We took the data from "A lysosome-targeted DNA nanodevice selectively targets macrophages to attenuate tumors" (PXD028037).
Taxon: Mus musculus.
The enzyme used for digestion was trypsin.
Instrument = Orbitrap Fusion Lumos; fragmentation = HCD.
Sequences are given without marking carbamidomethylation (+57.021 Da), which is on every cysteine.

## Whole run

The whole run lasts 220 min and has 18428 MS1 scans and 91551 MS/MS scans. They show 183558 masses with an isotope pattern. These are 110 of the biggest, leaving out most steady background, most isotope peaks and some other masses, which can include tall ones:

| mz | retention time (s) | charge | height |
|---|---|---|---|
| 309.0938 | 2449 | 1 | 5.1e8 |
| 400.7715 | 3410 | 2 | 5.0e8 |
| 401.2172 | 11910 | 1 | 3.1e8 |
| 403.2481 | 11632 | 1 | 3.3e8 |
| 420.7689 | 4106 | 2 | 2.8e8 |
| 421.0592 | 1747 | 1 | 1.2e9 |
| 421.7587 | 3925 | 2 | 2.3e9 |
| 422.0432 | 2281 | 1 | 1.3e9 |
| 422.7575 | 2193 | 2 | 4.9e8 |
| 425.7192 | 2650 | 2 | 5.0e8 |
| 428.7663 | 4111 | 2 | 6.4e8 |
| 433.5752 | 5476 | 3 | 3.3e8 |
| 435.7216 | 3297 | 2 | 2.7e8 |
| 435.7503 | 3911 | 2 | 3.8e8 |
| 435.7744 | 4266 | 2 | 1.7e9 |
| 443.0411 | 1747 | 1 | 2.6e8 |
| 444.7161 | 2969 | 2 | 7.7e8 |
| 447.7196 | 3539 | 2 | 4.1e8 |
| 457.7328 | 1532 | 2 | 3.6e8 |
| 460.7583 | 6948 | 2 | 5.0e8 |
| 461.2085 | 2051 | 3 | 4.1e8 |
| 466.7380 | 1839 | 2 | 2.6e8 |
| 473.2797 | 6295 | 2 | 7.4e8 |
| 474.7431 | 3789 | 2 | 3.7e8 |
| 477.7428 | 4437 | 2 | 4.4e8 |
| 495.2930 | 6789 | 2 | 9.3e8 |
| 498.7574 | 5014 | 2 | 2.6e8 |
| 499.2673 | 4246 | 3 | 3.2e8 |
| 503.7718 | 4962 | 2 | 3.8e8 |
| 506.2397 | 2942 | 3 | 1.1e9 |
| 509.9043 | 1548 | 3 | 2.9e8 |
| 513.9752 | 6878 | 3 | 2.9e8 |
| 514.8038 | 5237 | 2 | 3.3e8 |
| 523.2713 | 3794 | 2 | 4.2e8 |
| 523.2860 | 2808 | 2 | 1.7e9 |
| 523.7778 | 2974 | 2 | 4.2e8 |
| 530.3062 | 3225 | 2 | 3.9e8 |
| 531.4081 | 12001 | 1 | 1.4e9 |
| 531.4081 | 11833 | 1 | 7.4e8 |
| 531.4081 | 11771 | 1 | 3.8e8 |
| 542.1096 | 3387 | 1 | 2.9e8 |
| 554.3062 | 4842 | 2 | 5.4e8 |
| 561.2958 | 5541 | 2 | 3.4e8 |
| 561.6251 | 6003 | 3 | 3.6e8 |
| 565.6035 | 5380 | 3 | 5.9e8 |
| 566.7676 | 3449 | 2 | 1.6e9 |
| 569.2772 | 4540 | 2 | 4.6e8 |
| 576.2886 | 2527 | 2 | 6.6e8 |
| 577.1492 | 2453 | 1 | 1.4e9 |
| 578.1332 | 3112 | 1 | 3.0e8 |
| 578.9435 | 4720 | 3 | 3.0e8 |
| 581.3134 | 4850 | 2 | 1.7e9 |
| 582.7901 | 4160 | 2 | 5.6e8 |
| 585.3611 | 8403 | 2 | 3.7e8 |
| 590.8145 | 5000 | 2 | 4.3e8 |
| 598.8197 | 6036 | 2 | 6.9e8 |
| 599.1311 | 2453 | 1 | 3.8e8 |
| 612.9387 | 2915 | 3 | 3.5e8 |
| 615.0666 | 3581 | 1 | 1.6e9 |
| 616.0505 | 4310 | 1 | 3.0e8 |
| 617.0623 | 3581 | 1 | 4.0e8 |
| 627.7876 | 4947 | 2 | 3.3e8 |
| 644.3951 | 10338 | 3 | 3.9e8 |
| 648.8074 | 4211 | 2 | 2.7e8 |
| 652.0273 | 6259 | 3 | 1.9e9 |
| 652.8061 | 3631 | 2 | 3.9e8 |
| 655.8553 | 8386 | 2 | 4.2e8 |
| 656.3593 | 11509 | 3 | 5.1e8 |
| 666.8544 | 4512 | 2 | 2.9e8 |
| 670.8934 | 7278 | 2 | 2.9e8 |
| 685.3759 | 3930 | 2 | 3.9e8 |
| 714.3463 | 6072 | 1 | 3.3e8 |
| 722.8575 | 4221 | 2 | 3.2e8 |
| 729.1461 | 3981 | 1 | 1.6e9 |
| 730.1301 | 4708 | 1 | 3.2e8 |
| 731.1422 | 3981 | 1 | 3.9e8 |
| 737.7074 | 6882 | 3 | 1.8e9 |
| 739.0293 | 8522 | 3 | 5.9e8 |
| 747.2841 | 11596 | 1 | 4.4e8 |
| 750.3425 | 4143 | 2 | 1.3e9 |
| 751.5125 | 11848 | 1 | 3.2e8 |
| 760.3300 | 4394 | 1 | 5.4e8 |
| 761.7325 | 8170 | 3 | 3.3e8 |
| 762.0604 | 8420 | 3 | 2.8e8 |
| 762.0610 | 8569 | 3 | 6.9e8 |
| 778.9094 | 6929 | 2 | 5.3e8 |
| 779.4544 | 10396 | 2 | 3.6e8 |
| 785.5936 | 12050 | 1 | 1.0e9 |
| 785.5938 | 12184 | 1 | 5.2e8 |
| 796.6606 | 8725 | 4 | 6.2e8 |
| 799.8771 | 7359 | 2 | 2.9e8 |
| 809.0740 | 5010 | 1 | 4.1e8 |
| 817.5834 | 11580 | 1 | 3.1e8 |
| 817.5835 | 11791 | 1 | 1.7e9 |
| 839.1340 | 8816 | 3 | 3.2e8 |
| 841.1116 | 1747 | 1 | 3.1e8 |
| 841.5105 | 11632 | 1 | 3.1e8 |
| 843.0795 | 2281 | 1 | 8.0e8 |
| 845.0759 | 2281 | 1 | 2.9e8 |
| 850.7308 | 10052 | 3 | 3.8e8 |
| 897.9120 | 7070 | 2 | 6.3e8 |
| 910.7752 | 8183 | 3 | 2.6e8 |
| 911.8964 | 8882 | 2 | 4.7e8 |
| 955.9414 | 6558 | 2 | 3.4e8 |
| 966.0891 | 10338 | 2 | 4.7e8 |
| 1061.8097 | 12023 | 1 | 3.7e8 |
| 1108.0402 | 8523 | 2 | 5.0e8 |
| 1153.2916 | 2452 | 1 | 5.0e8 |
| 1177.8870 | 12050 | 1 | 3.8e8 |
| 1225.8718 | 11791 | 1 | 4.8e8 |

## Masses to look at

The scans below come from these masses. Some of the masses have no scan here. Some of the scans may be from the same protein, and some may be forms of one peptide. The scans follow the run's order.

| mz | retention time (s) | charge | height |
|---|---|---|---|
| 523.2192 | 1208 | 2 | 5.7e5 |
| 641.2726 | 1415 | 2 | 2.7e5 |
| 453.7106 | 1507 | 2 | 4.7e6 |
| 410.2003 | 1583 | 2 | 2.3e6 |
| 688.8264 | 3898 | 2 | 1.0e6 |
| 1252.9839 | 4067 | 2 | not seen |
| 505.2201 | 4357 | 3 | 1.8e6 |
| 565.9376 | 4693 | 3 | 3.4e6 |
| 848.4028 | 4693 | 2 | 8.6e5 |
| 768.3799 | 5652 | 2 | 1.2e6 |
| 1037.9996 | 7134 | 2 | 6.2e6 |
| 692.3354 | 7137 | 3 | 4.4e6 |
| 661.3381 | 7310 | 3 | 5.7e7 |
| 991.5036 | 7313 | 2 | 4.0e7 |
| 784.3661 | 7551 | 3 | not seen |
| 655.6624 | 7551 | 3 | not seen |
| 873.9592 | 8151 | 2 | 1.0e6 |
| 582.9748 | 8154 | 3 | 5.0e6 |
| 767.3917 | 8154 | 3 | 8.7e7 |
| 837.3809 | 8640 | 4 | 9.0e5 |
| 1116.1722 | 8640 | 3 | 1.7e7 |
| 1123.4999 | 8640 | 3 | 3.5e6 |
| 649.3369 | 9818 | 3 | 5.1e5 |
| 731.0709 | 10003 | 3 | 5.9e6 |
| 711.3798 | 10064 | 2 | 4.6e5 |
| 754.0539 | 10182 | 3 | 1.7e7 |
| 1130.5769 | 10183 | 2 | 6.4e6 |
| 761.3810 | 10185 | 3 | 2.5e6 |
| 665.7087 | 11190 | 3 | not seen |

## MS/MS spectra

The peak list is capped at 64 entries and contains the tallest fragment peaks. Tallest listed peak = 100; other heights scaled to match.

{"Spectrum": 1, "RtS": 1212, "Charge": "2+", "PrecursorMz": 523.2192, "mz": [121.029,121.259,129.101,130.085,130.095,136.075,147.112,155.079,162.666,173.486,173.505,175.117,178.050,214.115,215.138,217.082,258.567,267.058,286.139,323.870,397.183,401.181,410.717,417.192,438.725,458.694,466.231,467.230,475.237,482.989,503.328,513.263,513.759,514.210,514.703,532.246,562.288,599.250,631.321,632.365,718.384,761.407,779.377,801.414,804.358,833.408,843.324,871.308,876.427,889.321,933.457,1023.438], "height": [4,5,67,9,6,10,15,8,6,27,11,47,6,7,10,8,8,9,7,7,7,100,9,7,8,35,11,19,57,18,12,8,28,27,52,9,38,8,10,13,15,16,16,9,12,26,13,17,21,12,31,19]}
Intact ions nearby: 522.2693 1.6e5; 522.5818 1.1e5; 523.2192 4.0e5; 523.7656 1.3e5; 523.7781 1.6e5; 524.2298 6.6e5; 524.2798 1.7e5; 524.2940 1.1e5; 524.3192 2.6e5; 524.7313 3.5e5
Peptide: unknown

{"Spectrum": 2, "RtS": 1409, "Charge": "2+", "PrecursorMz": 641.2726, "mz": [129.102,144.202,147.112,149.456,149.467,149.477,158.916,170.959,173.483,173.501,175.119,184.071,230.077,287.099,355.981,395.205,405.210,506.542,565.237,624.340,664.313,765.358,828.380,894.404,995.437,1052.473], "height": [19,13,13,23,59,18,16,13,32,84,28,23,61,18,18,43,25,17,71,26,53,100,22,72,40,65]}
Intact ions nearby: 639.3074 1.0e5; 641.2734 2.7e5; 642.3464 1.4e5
Peptide: NDGTETVCTER [99%]
Protein: General transcription factor 3C polypeptide 5 (Gtf3c5, Q8R2T8)
Fragment matches: 175.119 y1 | 405.210 y3 | 565.237 y4 | 664.313 y5 | 765.358 y6 | 894.404 y7 | 995.437 y8 | 1052.473 y9 | 230.077 b2 | 287.099 b3

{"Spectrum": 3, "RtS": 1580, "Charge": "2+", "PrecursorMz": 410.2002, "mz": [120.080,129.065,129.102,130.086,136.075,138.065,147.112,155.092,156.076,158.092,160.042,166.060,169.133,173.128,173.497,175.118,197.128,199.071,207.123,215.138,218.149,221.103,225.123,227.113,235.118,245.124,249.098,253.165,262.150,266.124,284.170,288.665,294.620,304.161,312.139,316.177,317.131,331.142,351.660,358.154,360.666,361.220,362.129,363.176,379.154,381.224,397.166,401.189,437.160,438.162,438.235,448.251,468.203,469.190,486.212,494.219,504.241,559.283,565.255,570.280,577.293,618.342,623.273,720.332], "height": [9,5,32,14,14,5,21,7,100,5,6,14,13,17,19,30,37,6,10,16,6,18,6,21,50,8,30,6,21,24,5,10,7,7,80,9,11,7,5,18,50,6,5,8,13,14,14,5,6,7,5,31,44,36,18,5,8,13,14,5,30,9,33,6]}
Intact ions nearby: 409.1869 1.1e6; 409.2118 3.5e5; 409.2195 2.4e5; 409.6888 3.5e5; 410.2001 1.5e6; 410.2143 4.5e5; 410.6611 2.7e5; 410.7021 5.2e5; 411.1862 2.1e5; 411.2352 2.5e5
Peptide: VPEM[+15.9949]EAK [98%]
Protein: Testis-expressed protein 2 (Tex2, Q6ZPJ0)
Fragment matches: 147.112 y1 | 218.149 y2 | 494.219 y4 | 623.273 y5 | 312.139 y5 2+ | 720.332 y6 | 360.666 y6 2+ | 197.128 b2 | 129.102 y1-H2O | 130.086 y1-NH3 | 351.660 y6-H2O 2+ | 169.133 a2 | 401.189 parent-H2O 2+

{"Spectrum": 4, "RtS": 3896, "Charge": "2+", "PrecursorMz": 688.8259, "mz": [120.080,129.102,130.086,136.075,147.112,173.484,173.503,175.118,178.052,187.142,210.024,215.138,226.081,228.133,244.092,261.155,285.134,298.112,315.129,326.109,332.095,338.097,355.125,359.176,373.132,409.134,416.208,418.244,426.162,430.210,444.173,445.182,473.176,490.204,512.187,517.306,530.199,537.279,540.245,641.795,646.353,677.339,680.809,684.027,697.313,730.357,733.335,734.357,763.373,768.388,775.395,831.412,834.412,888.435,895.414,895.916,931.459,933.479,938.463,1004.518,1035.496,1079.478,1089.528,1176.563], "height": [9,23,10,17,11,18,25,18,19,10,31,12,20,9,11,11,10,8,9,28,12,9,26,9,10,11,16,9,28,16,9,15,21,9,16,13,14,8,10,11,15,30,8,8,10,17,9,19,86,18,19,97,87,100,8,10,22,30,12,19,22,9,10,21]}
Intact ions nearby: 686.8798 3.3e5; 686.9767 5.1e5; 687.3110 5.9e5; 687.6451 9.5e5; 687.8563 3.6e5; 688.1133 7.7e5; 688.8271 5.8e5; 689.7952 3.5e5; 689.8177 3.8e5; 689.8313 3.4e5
Peptide: ENEAVAPEFTNR [99%]
Protein: Large ribosomal subunit protein uL18m (Mrpl18, Q9CQL5)
Fragment matches: 175.118 y1 | 537.279 y4 | 763.373 y6 | 834.412 y7 | 933.479 y8 | 1004.518 y9 | 244.092 b2 | 373.132 b3 | 444.173 b4 | 226.081 b2-H2O | 355.125 b3-H2O | 426.162 b4-H2O | 315.129 int NEA | 120.080 imm. F

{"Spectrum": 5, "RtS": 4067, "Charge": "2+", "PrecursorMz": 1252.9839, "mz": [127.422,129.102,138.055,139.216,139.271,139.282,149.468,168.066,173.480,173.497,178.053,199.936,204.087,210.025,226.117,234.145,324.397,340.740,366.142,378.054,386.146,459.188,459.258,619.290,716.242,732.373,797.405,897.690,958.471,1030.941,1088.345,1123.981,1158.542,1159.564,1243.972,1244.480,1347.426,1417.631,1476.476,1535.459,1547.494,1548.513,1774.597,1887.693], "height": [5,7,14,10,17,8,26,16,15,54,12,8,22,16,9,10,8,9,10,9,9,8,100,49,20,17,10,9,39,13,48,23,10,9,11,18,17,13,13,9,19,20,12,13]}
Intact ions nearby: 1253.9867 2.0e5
Peptide: unknown

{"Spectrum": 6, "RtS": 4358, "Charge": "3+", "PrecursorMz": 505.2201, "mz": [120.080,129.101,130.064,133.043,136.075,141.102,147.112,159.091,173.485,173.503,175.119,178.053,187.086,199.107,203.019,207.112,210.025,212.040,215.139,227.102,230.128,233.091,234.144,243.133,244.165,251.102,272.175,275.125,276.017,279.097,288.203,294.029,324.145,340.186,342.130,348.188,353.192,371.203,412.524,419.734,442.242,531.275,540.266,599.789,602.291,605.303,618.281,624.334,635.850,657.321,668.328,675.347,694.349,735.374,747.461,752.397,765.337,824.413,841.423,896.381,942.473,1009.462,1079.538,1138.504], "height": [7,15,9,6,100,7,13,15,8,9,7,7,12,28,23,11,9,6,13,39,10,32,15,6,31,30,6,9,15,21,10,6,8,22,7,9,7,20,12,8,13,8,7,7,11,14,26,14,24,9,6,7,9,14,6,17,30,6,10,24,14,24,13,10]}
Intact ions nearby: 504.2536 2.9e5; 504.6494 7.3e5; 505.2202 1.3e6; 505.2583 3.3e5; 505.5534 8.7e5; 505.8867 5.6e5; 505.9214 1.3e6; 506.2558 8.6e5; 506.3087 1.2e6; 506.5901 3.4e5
Peptide: YDPELMCYAHSK [99%]
Protein: Di-N-acetylchitobiase (Ctbs, Q8R242)
Fragment matches: 147.112 y1 | 234.144 y2 | 371.203 y3 | 442.242 y4 | 605.303 y5 | 765.337 y6 | 896.381 y7 | 1009.462 y8 | 1138.504 y9 | 412.524 y10 3+ | 279.097 b2 | 618.281 b5 | 129.101 y1-H2O | 353.192 y3-H2O | 251.102 a2 | 340.186 int PEL | 342.130 int DPE | 133.043 imm. C(cam) | 136.075 imm. Y

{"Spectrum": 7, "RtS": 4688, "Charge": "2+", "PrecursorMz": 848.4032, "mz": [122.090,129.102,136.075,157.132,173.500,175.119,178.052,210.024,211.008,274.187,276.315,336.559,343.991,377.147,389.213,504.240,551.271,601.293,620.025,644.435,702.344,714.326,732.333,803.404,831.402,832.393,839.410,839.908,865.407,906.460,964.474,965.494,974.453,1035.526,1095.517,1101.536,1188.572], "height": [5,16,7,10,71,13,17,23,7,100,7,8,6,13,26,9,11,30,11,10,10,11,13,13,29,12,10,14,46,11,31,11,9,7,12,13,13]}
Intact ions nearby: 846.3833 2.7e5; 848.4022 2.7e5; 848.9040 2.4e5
Peptide: GSYSLSHVYTPN[+0.9840]DVR [99%]
Protein: Beta-hexosaminidase subunit beta (Hexb, P20060)
Fragment matches: 175.119 y1 | 274.187 y2 | 389.213 y3 | 504.240 y4 | 601.293 y5 | 702.344 y6 | 865.407 y7 | 964.474 y8 | 1101.536 y9 | 551.271 y9 2+ | 1188.572 y10 | 732.333 b7 | 831.402 b8 | 1095.517 b10 | 377.147 b4-H2O | 714.326 b7-H2O | 803.404 a8 | 839.410 parent-H2O 2+ | 136.075 imm. Y | 839.908 parent-H2O 2+ 13C

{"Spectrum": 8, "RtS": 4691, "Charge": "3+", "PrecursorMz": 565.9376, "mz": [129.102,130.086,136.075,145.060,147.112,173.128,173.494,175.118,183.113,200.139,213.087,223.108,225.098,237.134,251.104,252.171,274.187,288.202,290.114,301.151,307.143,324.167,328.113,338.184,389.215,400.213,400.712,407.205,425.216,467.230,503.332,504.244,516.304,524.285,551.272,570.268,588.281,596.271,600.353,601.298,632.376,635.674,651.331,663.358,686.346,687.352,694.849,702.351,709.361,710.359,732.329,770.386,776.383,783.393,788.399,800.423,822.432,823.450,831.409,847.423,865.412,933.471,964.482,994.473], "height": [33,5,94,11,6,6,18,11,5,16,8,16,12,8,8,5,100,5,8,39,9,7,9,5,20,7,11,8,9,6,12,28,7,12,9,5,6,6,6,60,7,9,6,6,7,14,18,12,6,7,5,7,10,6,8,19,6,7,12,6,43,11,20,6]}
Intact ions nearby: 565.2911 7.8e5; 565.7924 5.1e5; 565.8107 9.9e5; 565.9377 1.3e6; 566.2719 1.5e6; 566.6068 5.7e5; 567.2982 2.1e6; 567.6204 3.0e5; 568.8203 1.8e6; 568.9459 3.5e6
The same neutral mass as scan 7, at another charge and at about the same time. Recurring here: that scan's y2, y3, y4, y5, y6, y7, y8 and y9 2+.
Peptide: GSYSLSHVYTPN[+0.9840]DVR [99%]
Protein: Beta-hexosaminidase subunit beta (Hexb, P20060)
Fragment matches: 175.118 y1 | 274.187 y2 | 389.215 y3 | 504.244 y4 | 601.298 y5 | 301.151 y5 2+ | 702.351 y6 | 865.412 y7 | 964.482 y8 | 551.272 y9 2+ | 651.331 y11 2+ | 694.849 y12 2+ | 776.383 y13 2+ | 145.060 b2 | 732.329 b7 | 831.409 b8 | 994.473 b9 | 686.346 y12-NH3 2+ | 290.114 b3-H2O | 407.205 b8-H2O 2+ | 213.087 int PN[+0.9840] | 223.108 int SY-CO | 225.098 int SH | 237.134 int HV | 251.104 int SY | 324.167 int SHV | 328.113 int PN[+0.9840]D | 338.184 int LSH | 425.216 int SLSH | 136.075 imm. Y

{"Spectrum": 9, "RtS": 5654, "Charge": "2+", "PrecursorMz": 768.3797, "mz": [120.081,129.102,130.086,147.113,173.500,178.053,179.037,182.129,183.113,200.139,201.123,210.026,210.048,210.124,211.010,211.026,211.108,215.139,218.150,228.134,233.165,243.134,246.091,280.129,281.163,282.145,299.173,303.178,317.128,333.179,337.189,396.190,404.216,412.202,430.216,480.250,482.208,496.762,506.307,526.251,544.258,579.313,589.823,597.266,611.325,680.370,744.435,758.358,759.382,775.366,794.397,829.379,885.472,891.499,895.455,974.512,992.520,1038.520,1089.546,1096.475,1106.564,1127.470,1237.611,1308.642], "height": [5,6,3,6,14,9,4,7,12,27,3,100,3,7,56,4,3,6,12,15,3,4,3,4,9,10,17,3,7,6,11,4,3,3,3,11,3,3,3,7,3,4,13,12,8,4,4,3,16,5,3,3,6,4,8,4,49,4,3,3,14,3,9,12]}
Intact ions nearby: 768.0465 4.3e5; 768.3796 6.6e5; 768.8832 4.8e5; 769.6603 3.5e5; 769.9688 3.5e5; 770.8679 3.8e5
Peptide: QVAMNPTNTVFDAK [99%]
Protein: Heat shock cognate 71 kDa protein (Hspa8, P63017)
Fragment matches: 147.113 y1 | 218.150 y2 | 333.179 y3 | 480.250 y4 | 579.313 y5 | 680.370 y6 | 794.397 y7 | 895.455 y8 | 992.520 y9 | 496.762 y9 2+ | 1106.564 y10 | 1237.611 y11 | 1308.642 y12 | 228.134 b2 | 299.173 b3 | 430.216 b4 | 544.258 b5 | 129.102 y1-H2O | 130.086 y1-NH3 | 201.123 y2-NH3 | 974.512 y9-H2O | 1089.546 y10-NH3 | 210.124 b2-H2O | 211.108 b2-NH3 | 281.163 b3-H2O | 282.145 b3-NH3 | 412.202 b4-H2O | 526.251 b5-H2O | 1038.520 b10-H2O | 200.139 a2 | 759.382 parent-H2O 2+ | 246.091 int MN | 317.128 int AMN | 120.081 imm. F

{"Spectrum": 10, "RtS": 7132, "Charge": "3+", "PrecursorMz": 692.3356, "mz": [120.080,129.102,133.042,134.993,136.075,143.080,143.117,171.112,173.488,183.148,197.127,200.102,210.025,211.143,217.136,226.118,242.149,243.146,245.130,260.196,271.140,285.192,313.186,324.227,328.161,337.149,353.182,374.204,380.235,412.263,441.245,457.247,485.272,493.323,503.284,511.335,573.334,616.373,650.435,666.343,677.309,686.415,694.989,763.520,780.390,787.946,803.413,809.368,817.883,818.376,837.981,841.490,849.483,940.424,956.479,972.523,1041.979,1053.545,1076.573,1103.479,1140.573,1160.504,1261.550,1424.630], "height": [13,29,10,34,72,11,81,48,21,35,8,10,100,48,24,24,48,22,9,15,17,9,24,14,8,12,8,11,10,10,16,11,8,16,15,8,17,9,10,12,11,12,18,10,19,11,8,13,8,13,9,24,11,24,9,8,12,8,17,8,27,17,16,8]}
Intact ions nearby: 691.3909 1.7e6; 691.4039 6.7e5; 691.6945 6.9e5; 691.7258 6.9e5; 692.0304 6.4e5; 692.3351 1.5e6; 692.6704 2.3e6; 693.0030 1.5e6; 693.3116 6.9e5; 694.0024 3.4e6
Peptide: GIAAQPLYTGYCNYENKI [99%]
Protein: Beta-hexosaminidase subunit beta (Hexb, P20060)
Fragment matches: 260.196 y2 | 503.284 y4 | 666.343 y5 | 780.390 y6 | 940.424 y7 | 1103.479 y8 | 1160.504 y9 | 1261.550 y10 | 1424.630 y11 | 817.883 y13 2+ | 171.112 b2 | 242.149 b3 | 313.186 b4 | 441.245 b5 | 972.523 b10 | 485.272 y4-H2O | 809.368 y13-NH3 2+ | 143.117 a2 | 285.192 a4 | 271.140 int AAQ | 374.204 int PLY | 133.042 imm. C(cam) | 136.075 imm. Y

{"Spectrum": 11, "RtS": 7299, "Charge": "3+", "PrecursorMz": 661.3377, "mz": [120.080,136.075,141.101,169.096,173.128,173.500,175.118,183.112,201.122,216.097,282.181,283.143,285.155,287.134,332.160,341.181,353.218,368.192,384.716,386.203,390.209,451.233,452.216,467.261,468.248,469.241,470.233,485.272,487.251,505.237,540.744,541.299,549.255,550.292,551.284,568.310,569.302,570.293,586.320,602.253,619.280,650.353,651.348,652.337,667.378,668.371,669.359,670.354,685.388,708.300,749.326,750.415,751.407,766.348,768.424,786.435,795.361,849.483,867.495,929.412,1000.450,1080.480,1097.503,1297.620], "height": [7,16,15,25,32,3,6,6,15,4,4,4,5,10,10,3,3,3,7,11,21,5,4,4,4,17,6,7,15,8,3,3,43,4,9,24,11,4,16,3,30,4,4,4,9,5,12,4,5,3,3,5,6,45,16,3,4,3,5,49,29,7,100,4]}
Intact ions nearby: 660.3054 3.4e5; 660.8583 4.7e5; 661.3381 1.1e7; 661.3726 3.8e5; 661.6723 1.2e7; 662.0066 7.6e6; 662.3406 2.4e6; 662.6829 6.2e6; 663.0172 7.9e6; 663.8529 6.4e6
Peptide: TVTNAVVTVPAYFNDSQR [99%]
Protein: Heat shock cognate 71 kDa protein (Hspa8, P63017)
Fragment matches: 175.118 y1 | 390.209 y3 | 505.237 y4 | 619.280 y5 | 766.348 y6 | 929.412 y7 | 1000.450 y8 | 1097.503 y9 | 549.255 y9 2+ | 1297.620 y11 | 201.122 b2 | 487.251 b5 | 586.320 b6 | 685.388 b7 | 786.435 b8 | 602.253 y5-NH3 | 749.326 y6-NH3 | 1080.480 y9-NH3 | 540.744 y9-NH3 2+ | 183.112 b2-H2O | 469.241 b5-H2O | 568.310 b6-H2O | 667.378 b7-H2O | 768.424 b8-H2O | 867.495 b9-H2O | 173.128 a2 | 141.101 int PA-CO | 169.096 int PA | 216.097 int TN | 285.155 int NAV | 287.134 int TNA | 332.160 int PAY | 386.203 int VTNA | 708.300 int PAYFND | 120.080 imm. F | 136.075 imm. Y

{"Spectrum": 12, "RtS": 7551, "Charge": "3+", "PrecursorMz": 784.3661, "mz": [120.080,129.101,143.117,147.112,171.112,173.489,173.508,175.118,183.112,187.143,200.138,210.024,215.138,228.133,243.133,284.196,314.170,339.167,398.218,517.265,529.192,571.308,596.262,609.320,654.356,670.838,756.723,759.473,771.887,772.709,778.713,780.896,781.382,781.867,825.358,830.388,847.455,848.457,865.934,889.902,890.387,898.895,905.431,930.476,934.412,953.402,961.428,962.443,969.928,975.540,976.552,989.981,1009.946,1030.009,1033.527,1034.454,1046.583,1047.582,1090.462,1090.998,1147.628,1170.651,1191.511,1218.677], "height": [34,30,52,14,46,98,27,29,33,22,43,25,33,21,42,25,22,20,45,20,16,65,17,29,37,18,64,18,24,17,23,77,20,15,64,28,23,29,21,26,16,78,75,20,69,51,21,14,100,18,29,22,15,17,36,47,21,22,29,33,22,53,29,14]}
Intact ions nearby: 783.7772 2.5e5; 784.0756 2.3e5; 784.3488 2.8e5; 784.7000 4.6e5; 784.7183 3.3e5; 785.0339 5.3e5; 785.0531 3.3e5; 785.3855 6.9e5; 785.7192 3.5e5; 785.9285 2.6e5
Peptide: GILEAAFSEELTHSTNCTQDK [99%]
Protein: C3a anaphylatoxin chemotactic receptor (C3ar1, O09047)
Fragment matches: 147.112 y1 | 953.402 y8 | 1090.462 y9 | 1191.511 y10 | 596.262 y10 2+ | 825.358 y14 2+ | 898.895 y15 2+ | 934.412 y16 2+ | 969.928 y17 2+ | 1034.454 y18 2+ | 1090.998 y19 2+ | 171.112 b2 | 284.196 b3 | 129.101 y1-H2O | 889.902 y15-H2O 2+ | 890.387 y15-NH3 2+ | 961.428 y17-NH3 2+ | 143.117 a2 | 314.170 int LEA | 120.080 imm. F

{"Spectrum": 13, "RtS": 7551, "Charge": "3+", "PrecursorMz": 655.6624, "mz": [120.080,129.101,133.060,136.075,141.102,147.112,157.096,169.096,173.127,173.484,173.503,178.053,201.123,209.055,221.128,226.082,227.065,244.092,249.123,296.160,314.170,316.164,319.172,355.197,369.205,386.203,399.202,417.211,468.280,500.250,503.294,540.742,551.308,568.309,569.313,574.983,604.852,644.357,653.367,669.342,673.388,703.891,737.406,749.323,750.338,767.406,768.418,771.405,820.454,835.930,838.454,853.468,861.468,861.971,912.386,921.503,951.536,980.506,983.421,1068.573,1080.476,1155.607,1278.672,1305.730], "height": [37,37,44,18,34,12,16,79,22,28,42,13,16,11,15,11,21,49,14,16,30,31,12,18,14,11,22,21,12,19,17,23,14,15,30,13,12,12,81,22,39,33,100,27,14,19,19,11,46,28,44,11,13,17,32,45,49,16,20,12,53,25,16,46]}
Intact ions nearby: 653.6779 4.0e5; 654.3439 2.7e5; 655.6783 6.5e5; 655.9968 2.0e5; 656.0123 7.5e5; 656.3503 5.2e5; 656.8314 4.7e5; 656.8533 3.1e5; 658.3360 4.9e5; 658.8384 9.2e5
Peptide: TVTNAVVTVPAYFN[-17.0265]DSQR [25%]; TVTNAVVTVPAYFNDSQ[-17.0265]R [15%]
Localization is not certain.
Protein: Heat shock cognate 71 kDa protein (Hspa8, P63017), if the peptide is right
Fragment matches (best match): 749.323 y6 | 912.386 y7 | 983.421 y8 | 1080.476 y9 | 540.742 y9 2+ | 201.123 b2 | 568.309 b6-H2O | 173.127 a2 | 120.080 imm. F | 136.075 imm. Y

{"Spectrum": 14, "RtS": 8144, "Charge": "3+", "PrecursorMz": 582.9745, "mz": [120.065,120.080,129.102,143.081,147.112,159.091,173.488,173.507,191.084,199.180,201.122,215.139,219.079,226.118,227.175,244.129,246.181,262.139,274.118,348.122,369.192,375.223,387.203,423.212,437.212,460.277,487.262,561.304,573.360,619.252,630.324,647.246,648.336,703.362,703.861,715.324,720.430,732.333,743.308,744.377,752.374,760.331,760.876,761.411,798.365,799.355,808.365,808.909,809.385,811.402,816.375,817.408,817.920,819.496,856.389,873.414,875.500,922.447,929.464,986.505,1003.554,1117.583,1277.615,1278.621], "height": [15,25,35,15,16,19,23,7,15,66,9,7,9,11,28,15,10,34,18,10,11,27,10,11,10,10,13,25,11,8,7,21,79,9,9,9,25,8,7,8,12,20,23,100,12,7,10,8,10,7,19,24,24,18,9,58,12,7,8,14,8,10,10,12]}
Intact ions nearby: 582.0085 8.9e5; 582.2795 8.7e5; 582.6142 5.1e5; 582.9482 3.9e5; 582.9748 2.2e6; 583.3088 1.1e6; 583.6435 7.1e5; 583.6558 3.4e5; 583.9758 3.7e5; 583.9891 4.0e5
Peptide: ILDKCNEIISWLDK [99%]
Protein: Heat shock cognate 71 kDa protein (Hspa8, P63017)
Fragment matches: 147.112 y1 | 262.139 y2 | 375.223 y3 | 561.304 y4 | 648.336 y5 | 761.411 y6 | 1003.554 y8 | 1117.583 y9 | 1277.615 y10 | 703.362 y11 2+ | 760.876 y12 2+ | 817.408 y13 2+ | 227.175 b2 | 630.324 b5 | 744.377 b6 | 873.414 b7 | 437.212 b7 2+ | 986.505 b8 | 129.102 y1-H2O | 244.129 y2-H2O | 752.374 y12-NH3 2+ | 808.909 y13-NH3 2+ | 856.389 b7-NH3 | 199.180 a2 | 201.122 int IS | 274.118 int SW | 369.192 int ISW-H2O | 387.203 int ISW | 159.091 imm. W | 703.861 y11 2+ 13C | 1278.621 y10 13C

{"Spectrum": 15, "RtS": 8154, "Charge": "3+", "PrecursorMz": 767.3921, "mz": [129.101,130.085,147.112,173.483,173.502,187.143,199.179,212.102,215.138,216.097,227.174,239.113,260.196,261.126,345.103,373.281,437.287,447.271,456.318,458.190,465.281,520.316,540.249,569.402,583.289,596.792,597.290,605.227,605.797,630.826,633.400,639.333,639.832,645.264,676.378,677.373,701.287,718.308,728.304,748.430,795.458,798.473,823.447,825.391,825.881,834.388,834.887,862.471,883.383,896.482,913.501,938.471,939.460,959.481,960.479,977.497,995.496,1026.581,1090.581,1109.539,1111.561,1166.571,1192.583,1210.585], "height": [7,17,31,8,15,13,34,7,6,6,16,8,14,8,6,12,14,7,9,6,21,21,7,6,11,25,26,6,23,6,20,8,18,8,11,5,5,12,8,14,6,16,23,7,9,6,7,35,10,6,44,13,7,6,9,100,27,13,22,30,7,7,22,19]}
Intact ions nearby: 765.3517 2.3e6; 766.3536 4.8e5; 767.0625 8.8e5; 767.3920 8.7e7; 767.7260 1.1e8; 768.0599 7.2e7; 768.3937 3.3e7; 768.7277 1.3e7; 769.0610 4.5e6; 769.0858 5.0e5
Peptide: none found

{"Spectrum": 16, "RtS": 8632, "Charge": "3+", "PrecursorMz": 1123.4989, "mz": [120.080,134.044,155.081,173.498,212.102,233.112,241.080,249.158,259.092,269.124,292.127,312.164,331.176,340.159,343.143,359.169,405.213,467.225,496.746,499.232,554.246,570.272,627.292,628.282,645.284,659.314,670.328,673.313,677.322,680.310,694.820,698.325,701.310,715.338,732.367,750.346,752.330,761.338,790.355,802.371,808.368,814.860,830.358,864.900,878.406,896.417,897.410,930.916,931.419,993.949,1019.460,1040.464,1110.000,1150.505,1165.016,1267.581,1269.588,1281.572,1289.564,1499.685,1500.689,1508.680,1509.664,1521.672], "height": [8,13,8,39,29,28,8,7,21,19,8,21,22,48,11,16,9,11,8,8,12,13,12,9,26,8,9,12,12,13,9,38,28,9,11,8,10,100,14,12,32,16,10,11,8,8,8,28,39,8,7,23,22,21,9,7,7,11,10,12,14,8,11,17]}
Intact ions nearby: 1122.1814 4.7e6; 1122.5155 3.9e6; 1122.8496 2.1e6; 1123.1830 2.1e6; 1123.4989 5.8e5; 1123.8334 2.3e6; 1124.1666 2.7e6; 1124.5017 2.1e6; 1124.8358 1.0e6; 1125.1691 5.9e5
Peptide: LYQSAGGMPGGMPGGFPGGGAPPSGGASSGPTIEEVD + a sodium ion in place of a proton (+21.982 Da) (site open) [40%]
Protein: Heat shock cognate 71 kDa protein (Hspa8, P63017), if the peptide is right
Fragment matches: 134.044 y1 | 233.112 y2 | 1521.672 y16 | 405.213 b3 | 677.322 b7 | 808.368 b8 | 1019.460 b11 | 1150.505 b12 | 1508.680 b16 | 659.314 b7-H2O | 790.355 b8-H2O | 249.158 a2 | 120.080 imm. F

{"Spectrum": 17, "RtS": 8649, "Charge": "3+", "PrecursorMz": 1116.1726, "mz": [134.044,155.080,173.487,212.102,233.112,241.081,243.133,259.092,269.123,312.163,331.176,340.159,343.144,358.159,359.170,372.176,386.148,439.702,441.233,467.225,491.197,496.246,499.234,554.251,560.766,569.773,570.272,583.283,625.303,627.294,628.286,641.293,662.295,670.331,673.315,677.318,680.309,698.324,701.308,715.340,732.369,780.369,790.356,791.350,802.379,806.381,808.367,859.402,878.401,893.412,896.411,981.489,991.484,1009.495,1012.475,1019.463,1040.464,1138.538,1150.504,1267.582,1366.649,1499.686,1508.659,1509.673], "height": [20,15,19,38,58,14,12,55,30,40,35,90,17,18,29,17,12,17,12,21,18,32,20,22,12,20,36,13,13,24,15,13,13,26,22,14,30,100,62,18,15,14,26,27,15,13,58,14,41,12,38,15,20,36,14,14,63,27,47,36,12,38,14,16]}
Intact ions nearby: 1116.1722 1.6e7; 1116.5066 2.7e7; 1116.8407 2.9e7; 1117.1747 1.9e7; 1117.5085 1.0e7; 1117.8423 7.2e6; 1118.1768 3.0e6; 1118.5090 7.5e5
Peptide: LYQSAGGMPGGMPGGFPGGGAPPSGGASSGPTIEEVD [90%]
Protein: Heat shock cognate 71 kDa protein (Hspa8, P63017)
Fragment matches: 134.044 y1 | 233.112 y2 | 491.197 y4 | 802.379 y7 | 859.402 y8 | 1499.686 y16 | 677.318 b7 | 808.367 b8 | 1019.463 b11 | 1150.504 b12 | 1508.659 b16 | 790.356 b8-H2O | 791.350 b8-NH3 | 780.369 a8 | 212.102 int PGG | 269.123 int PGGG | 340.159 int PGGGA | 343.144 int GGMP | 358.159 int EEV | 359.170 int PGGF | 372.176 int IEE | 441.233 int PTIE | 467.225 int PPSGGA | 570.272 int PTIEE | 1509.673 b16 13C

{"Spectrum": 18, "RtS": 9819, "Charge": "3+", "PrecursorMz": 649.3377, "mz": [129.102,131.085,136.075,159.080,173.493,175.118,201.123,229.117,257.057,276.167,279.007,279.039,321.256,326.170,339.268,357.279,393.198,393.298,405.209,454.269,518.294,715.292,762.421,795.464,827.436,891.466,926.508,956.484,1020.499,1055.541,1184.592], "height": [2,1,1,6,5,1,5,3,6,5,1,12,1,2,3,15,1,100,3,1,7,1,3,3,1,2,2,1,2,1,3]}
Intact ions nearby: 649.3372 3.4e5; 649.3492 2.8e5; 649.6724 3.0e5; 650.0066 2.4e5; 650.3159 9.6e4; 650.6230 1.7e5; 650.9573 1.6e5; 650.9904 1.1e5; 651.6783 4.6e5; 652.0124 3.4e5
Peptide: DILKPEVMEEIMLETR [99%]
Protein: Exosome complex component RRP4 (Exosc2, Q8VBV3)
Fragment matches: 175.118 y1 | 276.167 y2 | 405.209 y3 | 518.294 y4 | 762.421 y6 | 891.466 y7 | 1020.499 y8 | 229.117 b2 | 795.464 b7 | 926.508 b8 | 1055.541 b9 | 1184.592 b10 | 201.123 a2

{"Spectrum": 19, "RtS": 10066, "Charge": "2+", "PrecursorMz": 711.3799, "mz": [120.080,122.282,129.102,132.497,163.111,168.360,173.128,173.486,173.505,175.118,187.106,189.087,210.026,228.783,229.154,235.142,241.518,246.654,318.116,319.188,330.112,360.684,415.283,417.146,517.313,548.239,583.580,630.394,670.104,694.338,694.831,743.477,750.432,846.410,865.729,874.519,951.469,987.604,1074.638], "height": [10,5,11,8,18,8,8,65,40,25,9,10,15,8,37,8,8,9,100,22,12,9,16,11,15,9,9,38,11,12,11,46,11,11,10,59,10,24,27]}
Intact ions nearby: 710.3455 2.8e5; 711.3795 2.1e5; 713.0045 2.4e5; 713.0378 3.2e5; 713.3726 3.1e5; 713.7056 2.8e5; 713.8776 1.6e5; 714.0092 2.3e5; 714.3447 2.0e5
Peptide: DTMSLMILQTIR [99%]
Protein: General transcription factor 3C polypeptide 5 (Gtf3c5, Q8R2T8)
Fragment matches: 175.118 y1 | 517.313 y4 | 630.394 y5 | 743.477 y6 | 874.519 y7 | 987.604 y8 | 1074.638 y9 | 548.239 b5 | 330.112 b3-H2O | 417.146 b4-H2O | 189.087 a2

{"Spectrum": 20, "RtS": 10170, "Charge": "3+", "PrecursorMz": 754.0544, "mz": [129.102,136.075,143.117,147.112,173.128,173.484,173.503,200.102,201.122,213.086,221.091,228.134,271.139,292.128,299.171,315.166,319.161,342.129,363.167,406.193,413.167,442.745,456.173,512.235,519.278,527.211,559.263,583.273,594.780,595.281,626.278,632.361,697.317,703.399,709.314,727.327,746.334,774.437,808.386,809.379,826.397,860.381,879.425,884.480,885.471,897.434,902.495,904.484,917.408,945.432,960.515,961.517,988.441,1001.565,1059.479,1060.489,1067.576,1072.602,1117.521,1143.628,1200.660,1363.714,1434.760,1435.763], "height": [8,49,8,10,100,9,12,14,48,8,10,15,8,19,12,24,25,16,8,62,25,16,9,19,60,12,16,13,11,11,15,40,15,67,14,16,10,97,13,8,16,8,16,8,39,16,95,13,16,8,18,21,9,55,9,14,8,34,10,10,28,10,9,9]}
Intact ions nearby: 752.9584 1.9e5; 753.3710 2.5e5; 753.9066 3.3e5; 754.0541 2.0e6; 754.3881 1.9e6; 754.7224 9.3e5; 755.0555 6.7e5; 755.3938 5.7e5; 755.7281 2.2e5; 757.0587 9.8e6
Peptide: SINPDEAVAYGAAVQAAILSGDK [99%]
Protein: Heat shock cognate 71 kDa protein (Hspa8, P63017)
Fragment matches: 147.112 y1 | 319.161 y3 | 406.193 y4 | 519.278 y5 | 632.361 y6 | 703.399 y7 | 774.437 y8 | 902.495 y9 | 1001.565 y10 | 1072.602 y11 | 1143.628 y12 | 1200.660 y13 | 1363.714 y14 | 1434.760 y15 | 201.122 b2 | 315.166 b3 | 727.327 b7 | 826.397 b8 | 897.434 b9 | 1060.489 b10 | 1117.521 b11 | 129.102 y1-H2O | 884.480 y9-H2O | 885.471 y9-NH3 | 442.745 y9-H2O 2+ | 709.314 b7-H2O | 808.386 b8-H2O | 879.425 b9-H2O | 173.128 a2 | 200.102 int QA | 213.086 int PD | 221.091 int YG | 228.134 int IN | 271.139 int QAA | 292.128 int AYG | 299.171 int AVQ | 342.129 int PDE | 363.167 int AYGA | 413.167 int PDEA | 456.173 int NPDE | 512.235 int PDEAV | 583.273 int PDEAVA | 136.075 imm. Y | 1435.763 y15 13C

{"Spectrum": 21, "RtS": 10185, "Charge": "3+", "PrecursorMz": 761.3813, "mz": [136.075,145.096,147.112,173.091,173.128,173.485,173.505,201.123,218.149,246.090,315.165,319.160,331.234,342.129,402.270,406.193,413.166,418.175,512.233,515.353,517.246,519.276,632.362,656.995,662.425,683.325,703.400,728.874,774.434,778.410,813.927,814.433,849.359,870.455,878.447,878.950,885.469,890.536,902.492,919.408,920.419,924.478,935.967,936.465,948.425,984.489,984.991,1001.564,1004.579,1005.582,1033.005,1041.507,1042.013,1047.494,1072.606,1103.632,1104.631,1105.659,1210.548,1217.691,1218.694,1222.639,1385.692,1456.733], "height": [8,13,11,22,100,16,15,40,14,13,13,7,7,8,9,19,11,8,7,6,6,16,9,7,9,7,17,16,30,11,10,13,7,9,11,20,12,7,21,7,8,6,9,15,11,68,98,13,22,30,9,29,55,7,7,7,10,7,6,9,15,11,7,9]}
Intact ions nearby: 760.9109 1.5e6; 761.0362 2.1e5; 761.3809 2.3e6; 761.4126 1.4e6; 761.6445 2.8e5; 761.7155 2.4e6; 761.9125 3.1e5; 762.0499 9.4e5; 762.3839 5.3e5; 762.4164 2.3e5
Peptide: no reliable match

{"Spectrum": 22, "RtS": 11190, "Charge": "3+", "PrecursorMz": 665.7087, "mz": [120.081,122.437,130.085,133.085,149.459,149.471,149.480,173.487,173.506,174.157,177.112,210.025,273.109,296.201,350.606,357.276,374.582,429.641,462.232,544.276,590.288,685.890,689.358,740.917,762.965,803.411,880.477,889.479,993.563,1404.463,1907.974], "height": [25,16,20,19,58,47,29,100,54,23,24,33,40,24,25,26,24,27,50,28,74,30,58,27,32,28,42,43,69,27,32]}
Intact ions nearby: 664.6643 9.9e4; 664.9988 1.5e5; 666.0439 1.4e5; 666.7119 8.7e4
Peptide: LPLAVQEELLSLVQEASR [90%]
Protein: Protein KHNYN (Khnyn, Q80U38)
Fragment matches: 462.232 y4 | 590.288 y5 | 689.358 y6 | 889.479 y8 | 880.477 b8 | 993.563 b9

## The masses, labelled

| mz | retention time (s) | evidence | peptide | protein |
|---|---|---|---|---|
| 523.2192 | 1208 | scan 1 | unknown | - |
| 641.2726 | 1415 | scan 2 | NDGTETVCTER | Gtf3c5 |
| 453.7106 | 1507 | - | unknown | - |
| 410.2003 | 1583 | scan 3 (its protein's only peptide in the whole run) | VPEM[+15.9949]EAK | Tex2 (rests on one peptide) |
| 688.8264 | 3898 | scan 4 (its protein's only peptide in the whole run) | ENEAVAPEFTNR | Mrpl18 (rests on one peptide) |
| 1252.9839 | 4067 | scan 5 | unknown | - |
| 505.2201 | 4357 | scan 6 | YDPELMCYAHSK | Ctbs |
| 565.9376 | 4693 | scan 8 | GSYSLSHVYTPN[+0.9840]DVR | Hexb |
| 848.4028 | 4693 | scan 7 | GSYSLSHVYTPN[+0.9840]DVR | Hexb |
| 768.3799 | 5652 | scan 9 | QVAMNPTNTVFDAK | Hspa8 |
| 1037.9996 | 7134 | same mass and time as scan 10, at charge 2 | GIAAQPLYTGYCNYENKI | Hexb |
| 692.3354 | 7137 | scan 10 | GIAAQPLYTGYCNYENKI | Hexb |
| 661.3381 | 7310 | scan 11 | TVTNAVVTVPAYFNDSQR | Hspa8 |
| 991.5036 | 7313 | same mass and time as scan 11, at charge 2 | TVTNAVVTVPAYFNDSQR | Hspa8 |
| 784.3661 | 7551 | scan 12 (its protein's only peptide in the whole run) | GILEAAFSEELTHSTNCTQDK | C3ar1 (rests on one peptide) |
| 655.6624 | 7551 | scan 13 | TVTNAVVTVPAYFN[-17.0265]DSQR (only a guess) | Hspa8, if the peptide is right |
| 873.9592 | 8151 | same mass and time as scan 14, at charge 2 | ILDKCNEIISWLDK | Hspa8 |
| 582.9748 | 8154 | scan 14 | ILDKCNEIISWLDK | Hspa8 |
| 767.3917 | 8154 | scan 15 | unknown | - |
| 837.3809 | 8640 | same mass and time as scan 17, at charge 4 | LYQSAGGMPGGMPGGFPGGGAPPSGGASSGPTIEEVD | Hspa8 |
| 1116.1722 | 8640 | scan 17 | LYQSAGGMPGGMPGGFPGGGAPPSGGASSGPTIEEVD | Hspa8 |
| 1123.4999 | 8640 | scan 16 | LYQSAGGMPGGMPGGFPGGGAPPSGGASSGPTIEEVD, carrying a sodium ion in place of a proton (+21.982 Da) at an undetermined site (only a guess) | Hspa8, if the peptide is right |
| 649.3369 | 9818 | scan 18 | DILKPEVMEEIMLETR | Exosc2 |
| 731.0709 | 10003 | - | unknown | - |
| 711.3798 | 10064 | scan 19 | DTMSLMILQTIR | Gtf3c5 |
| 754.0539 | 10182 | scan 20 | SINPDEAVAYGAAVQAAILSGDK | Hspa8 |
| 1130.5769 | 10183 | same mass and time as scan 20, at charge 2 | SINPDEAVAYGAAVQAAILSGDK | Hspa8 |
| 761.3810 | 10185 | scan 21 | unknown | - |
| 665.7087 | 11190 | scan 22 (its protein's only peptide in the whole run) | LPLAVQEELLSLVQEASR | Khnyn (rests on one peptide) |

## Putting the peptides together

- Scans 2 and 19: 2 peptides of General transcription factor 3C polypeptide 5 (Gtf3c5, Q8R2T8). These scans cover residues 425-435 and 449-460 of its 520 residues.
- Scans 7, 8 and 10: 2 peptides of Beta-hexosaminidase subunit beta (Hexb, P20060). These scans cover residues 237-251 and 519-536 of its 536 residues.
- Scans 9, 11, 14, 17 and 20: 5 peptides of Heat shock cognate 71 kDa protein (Hspa8, P63017). These scans cover residues 58-71, 138-155, 362-384, 570-583 and 610-646 of its 646 residues. Scans 13 and 16 may belong here too.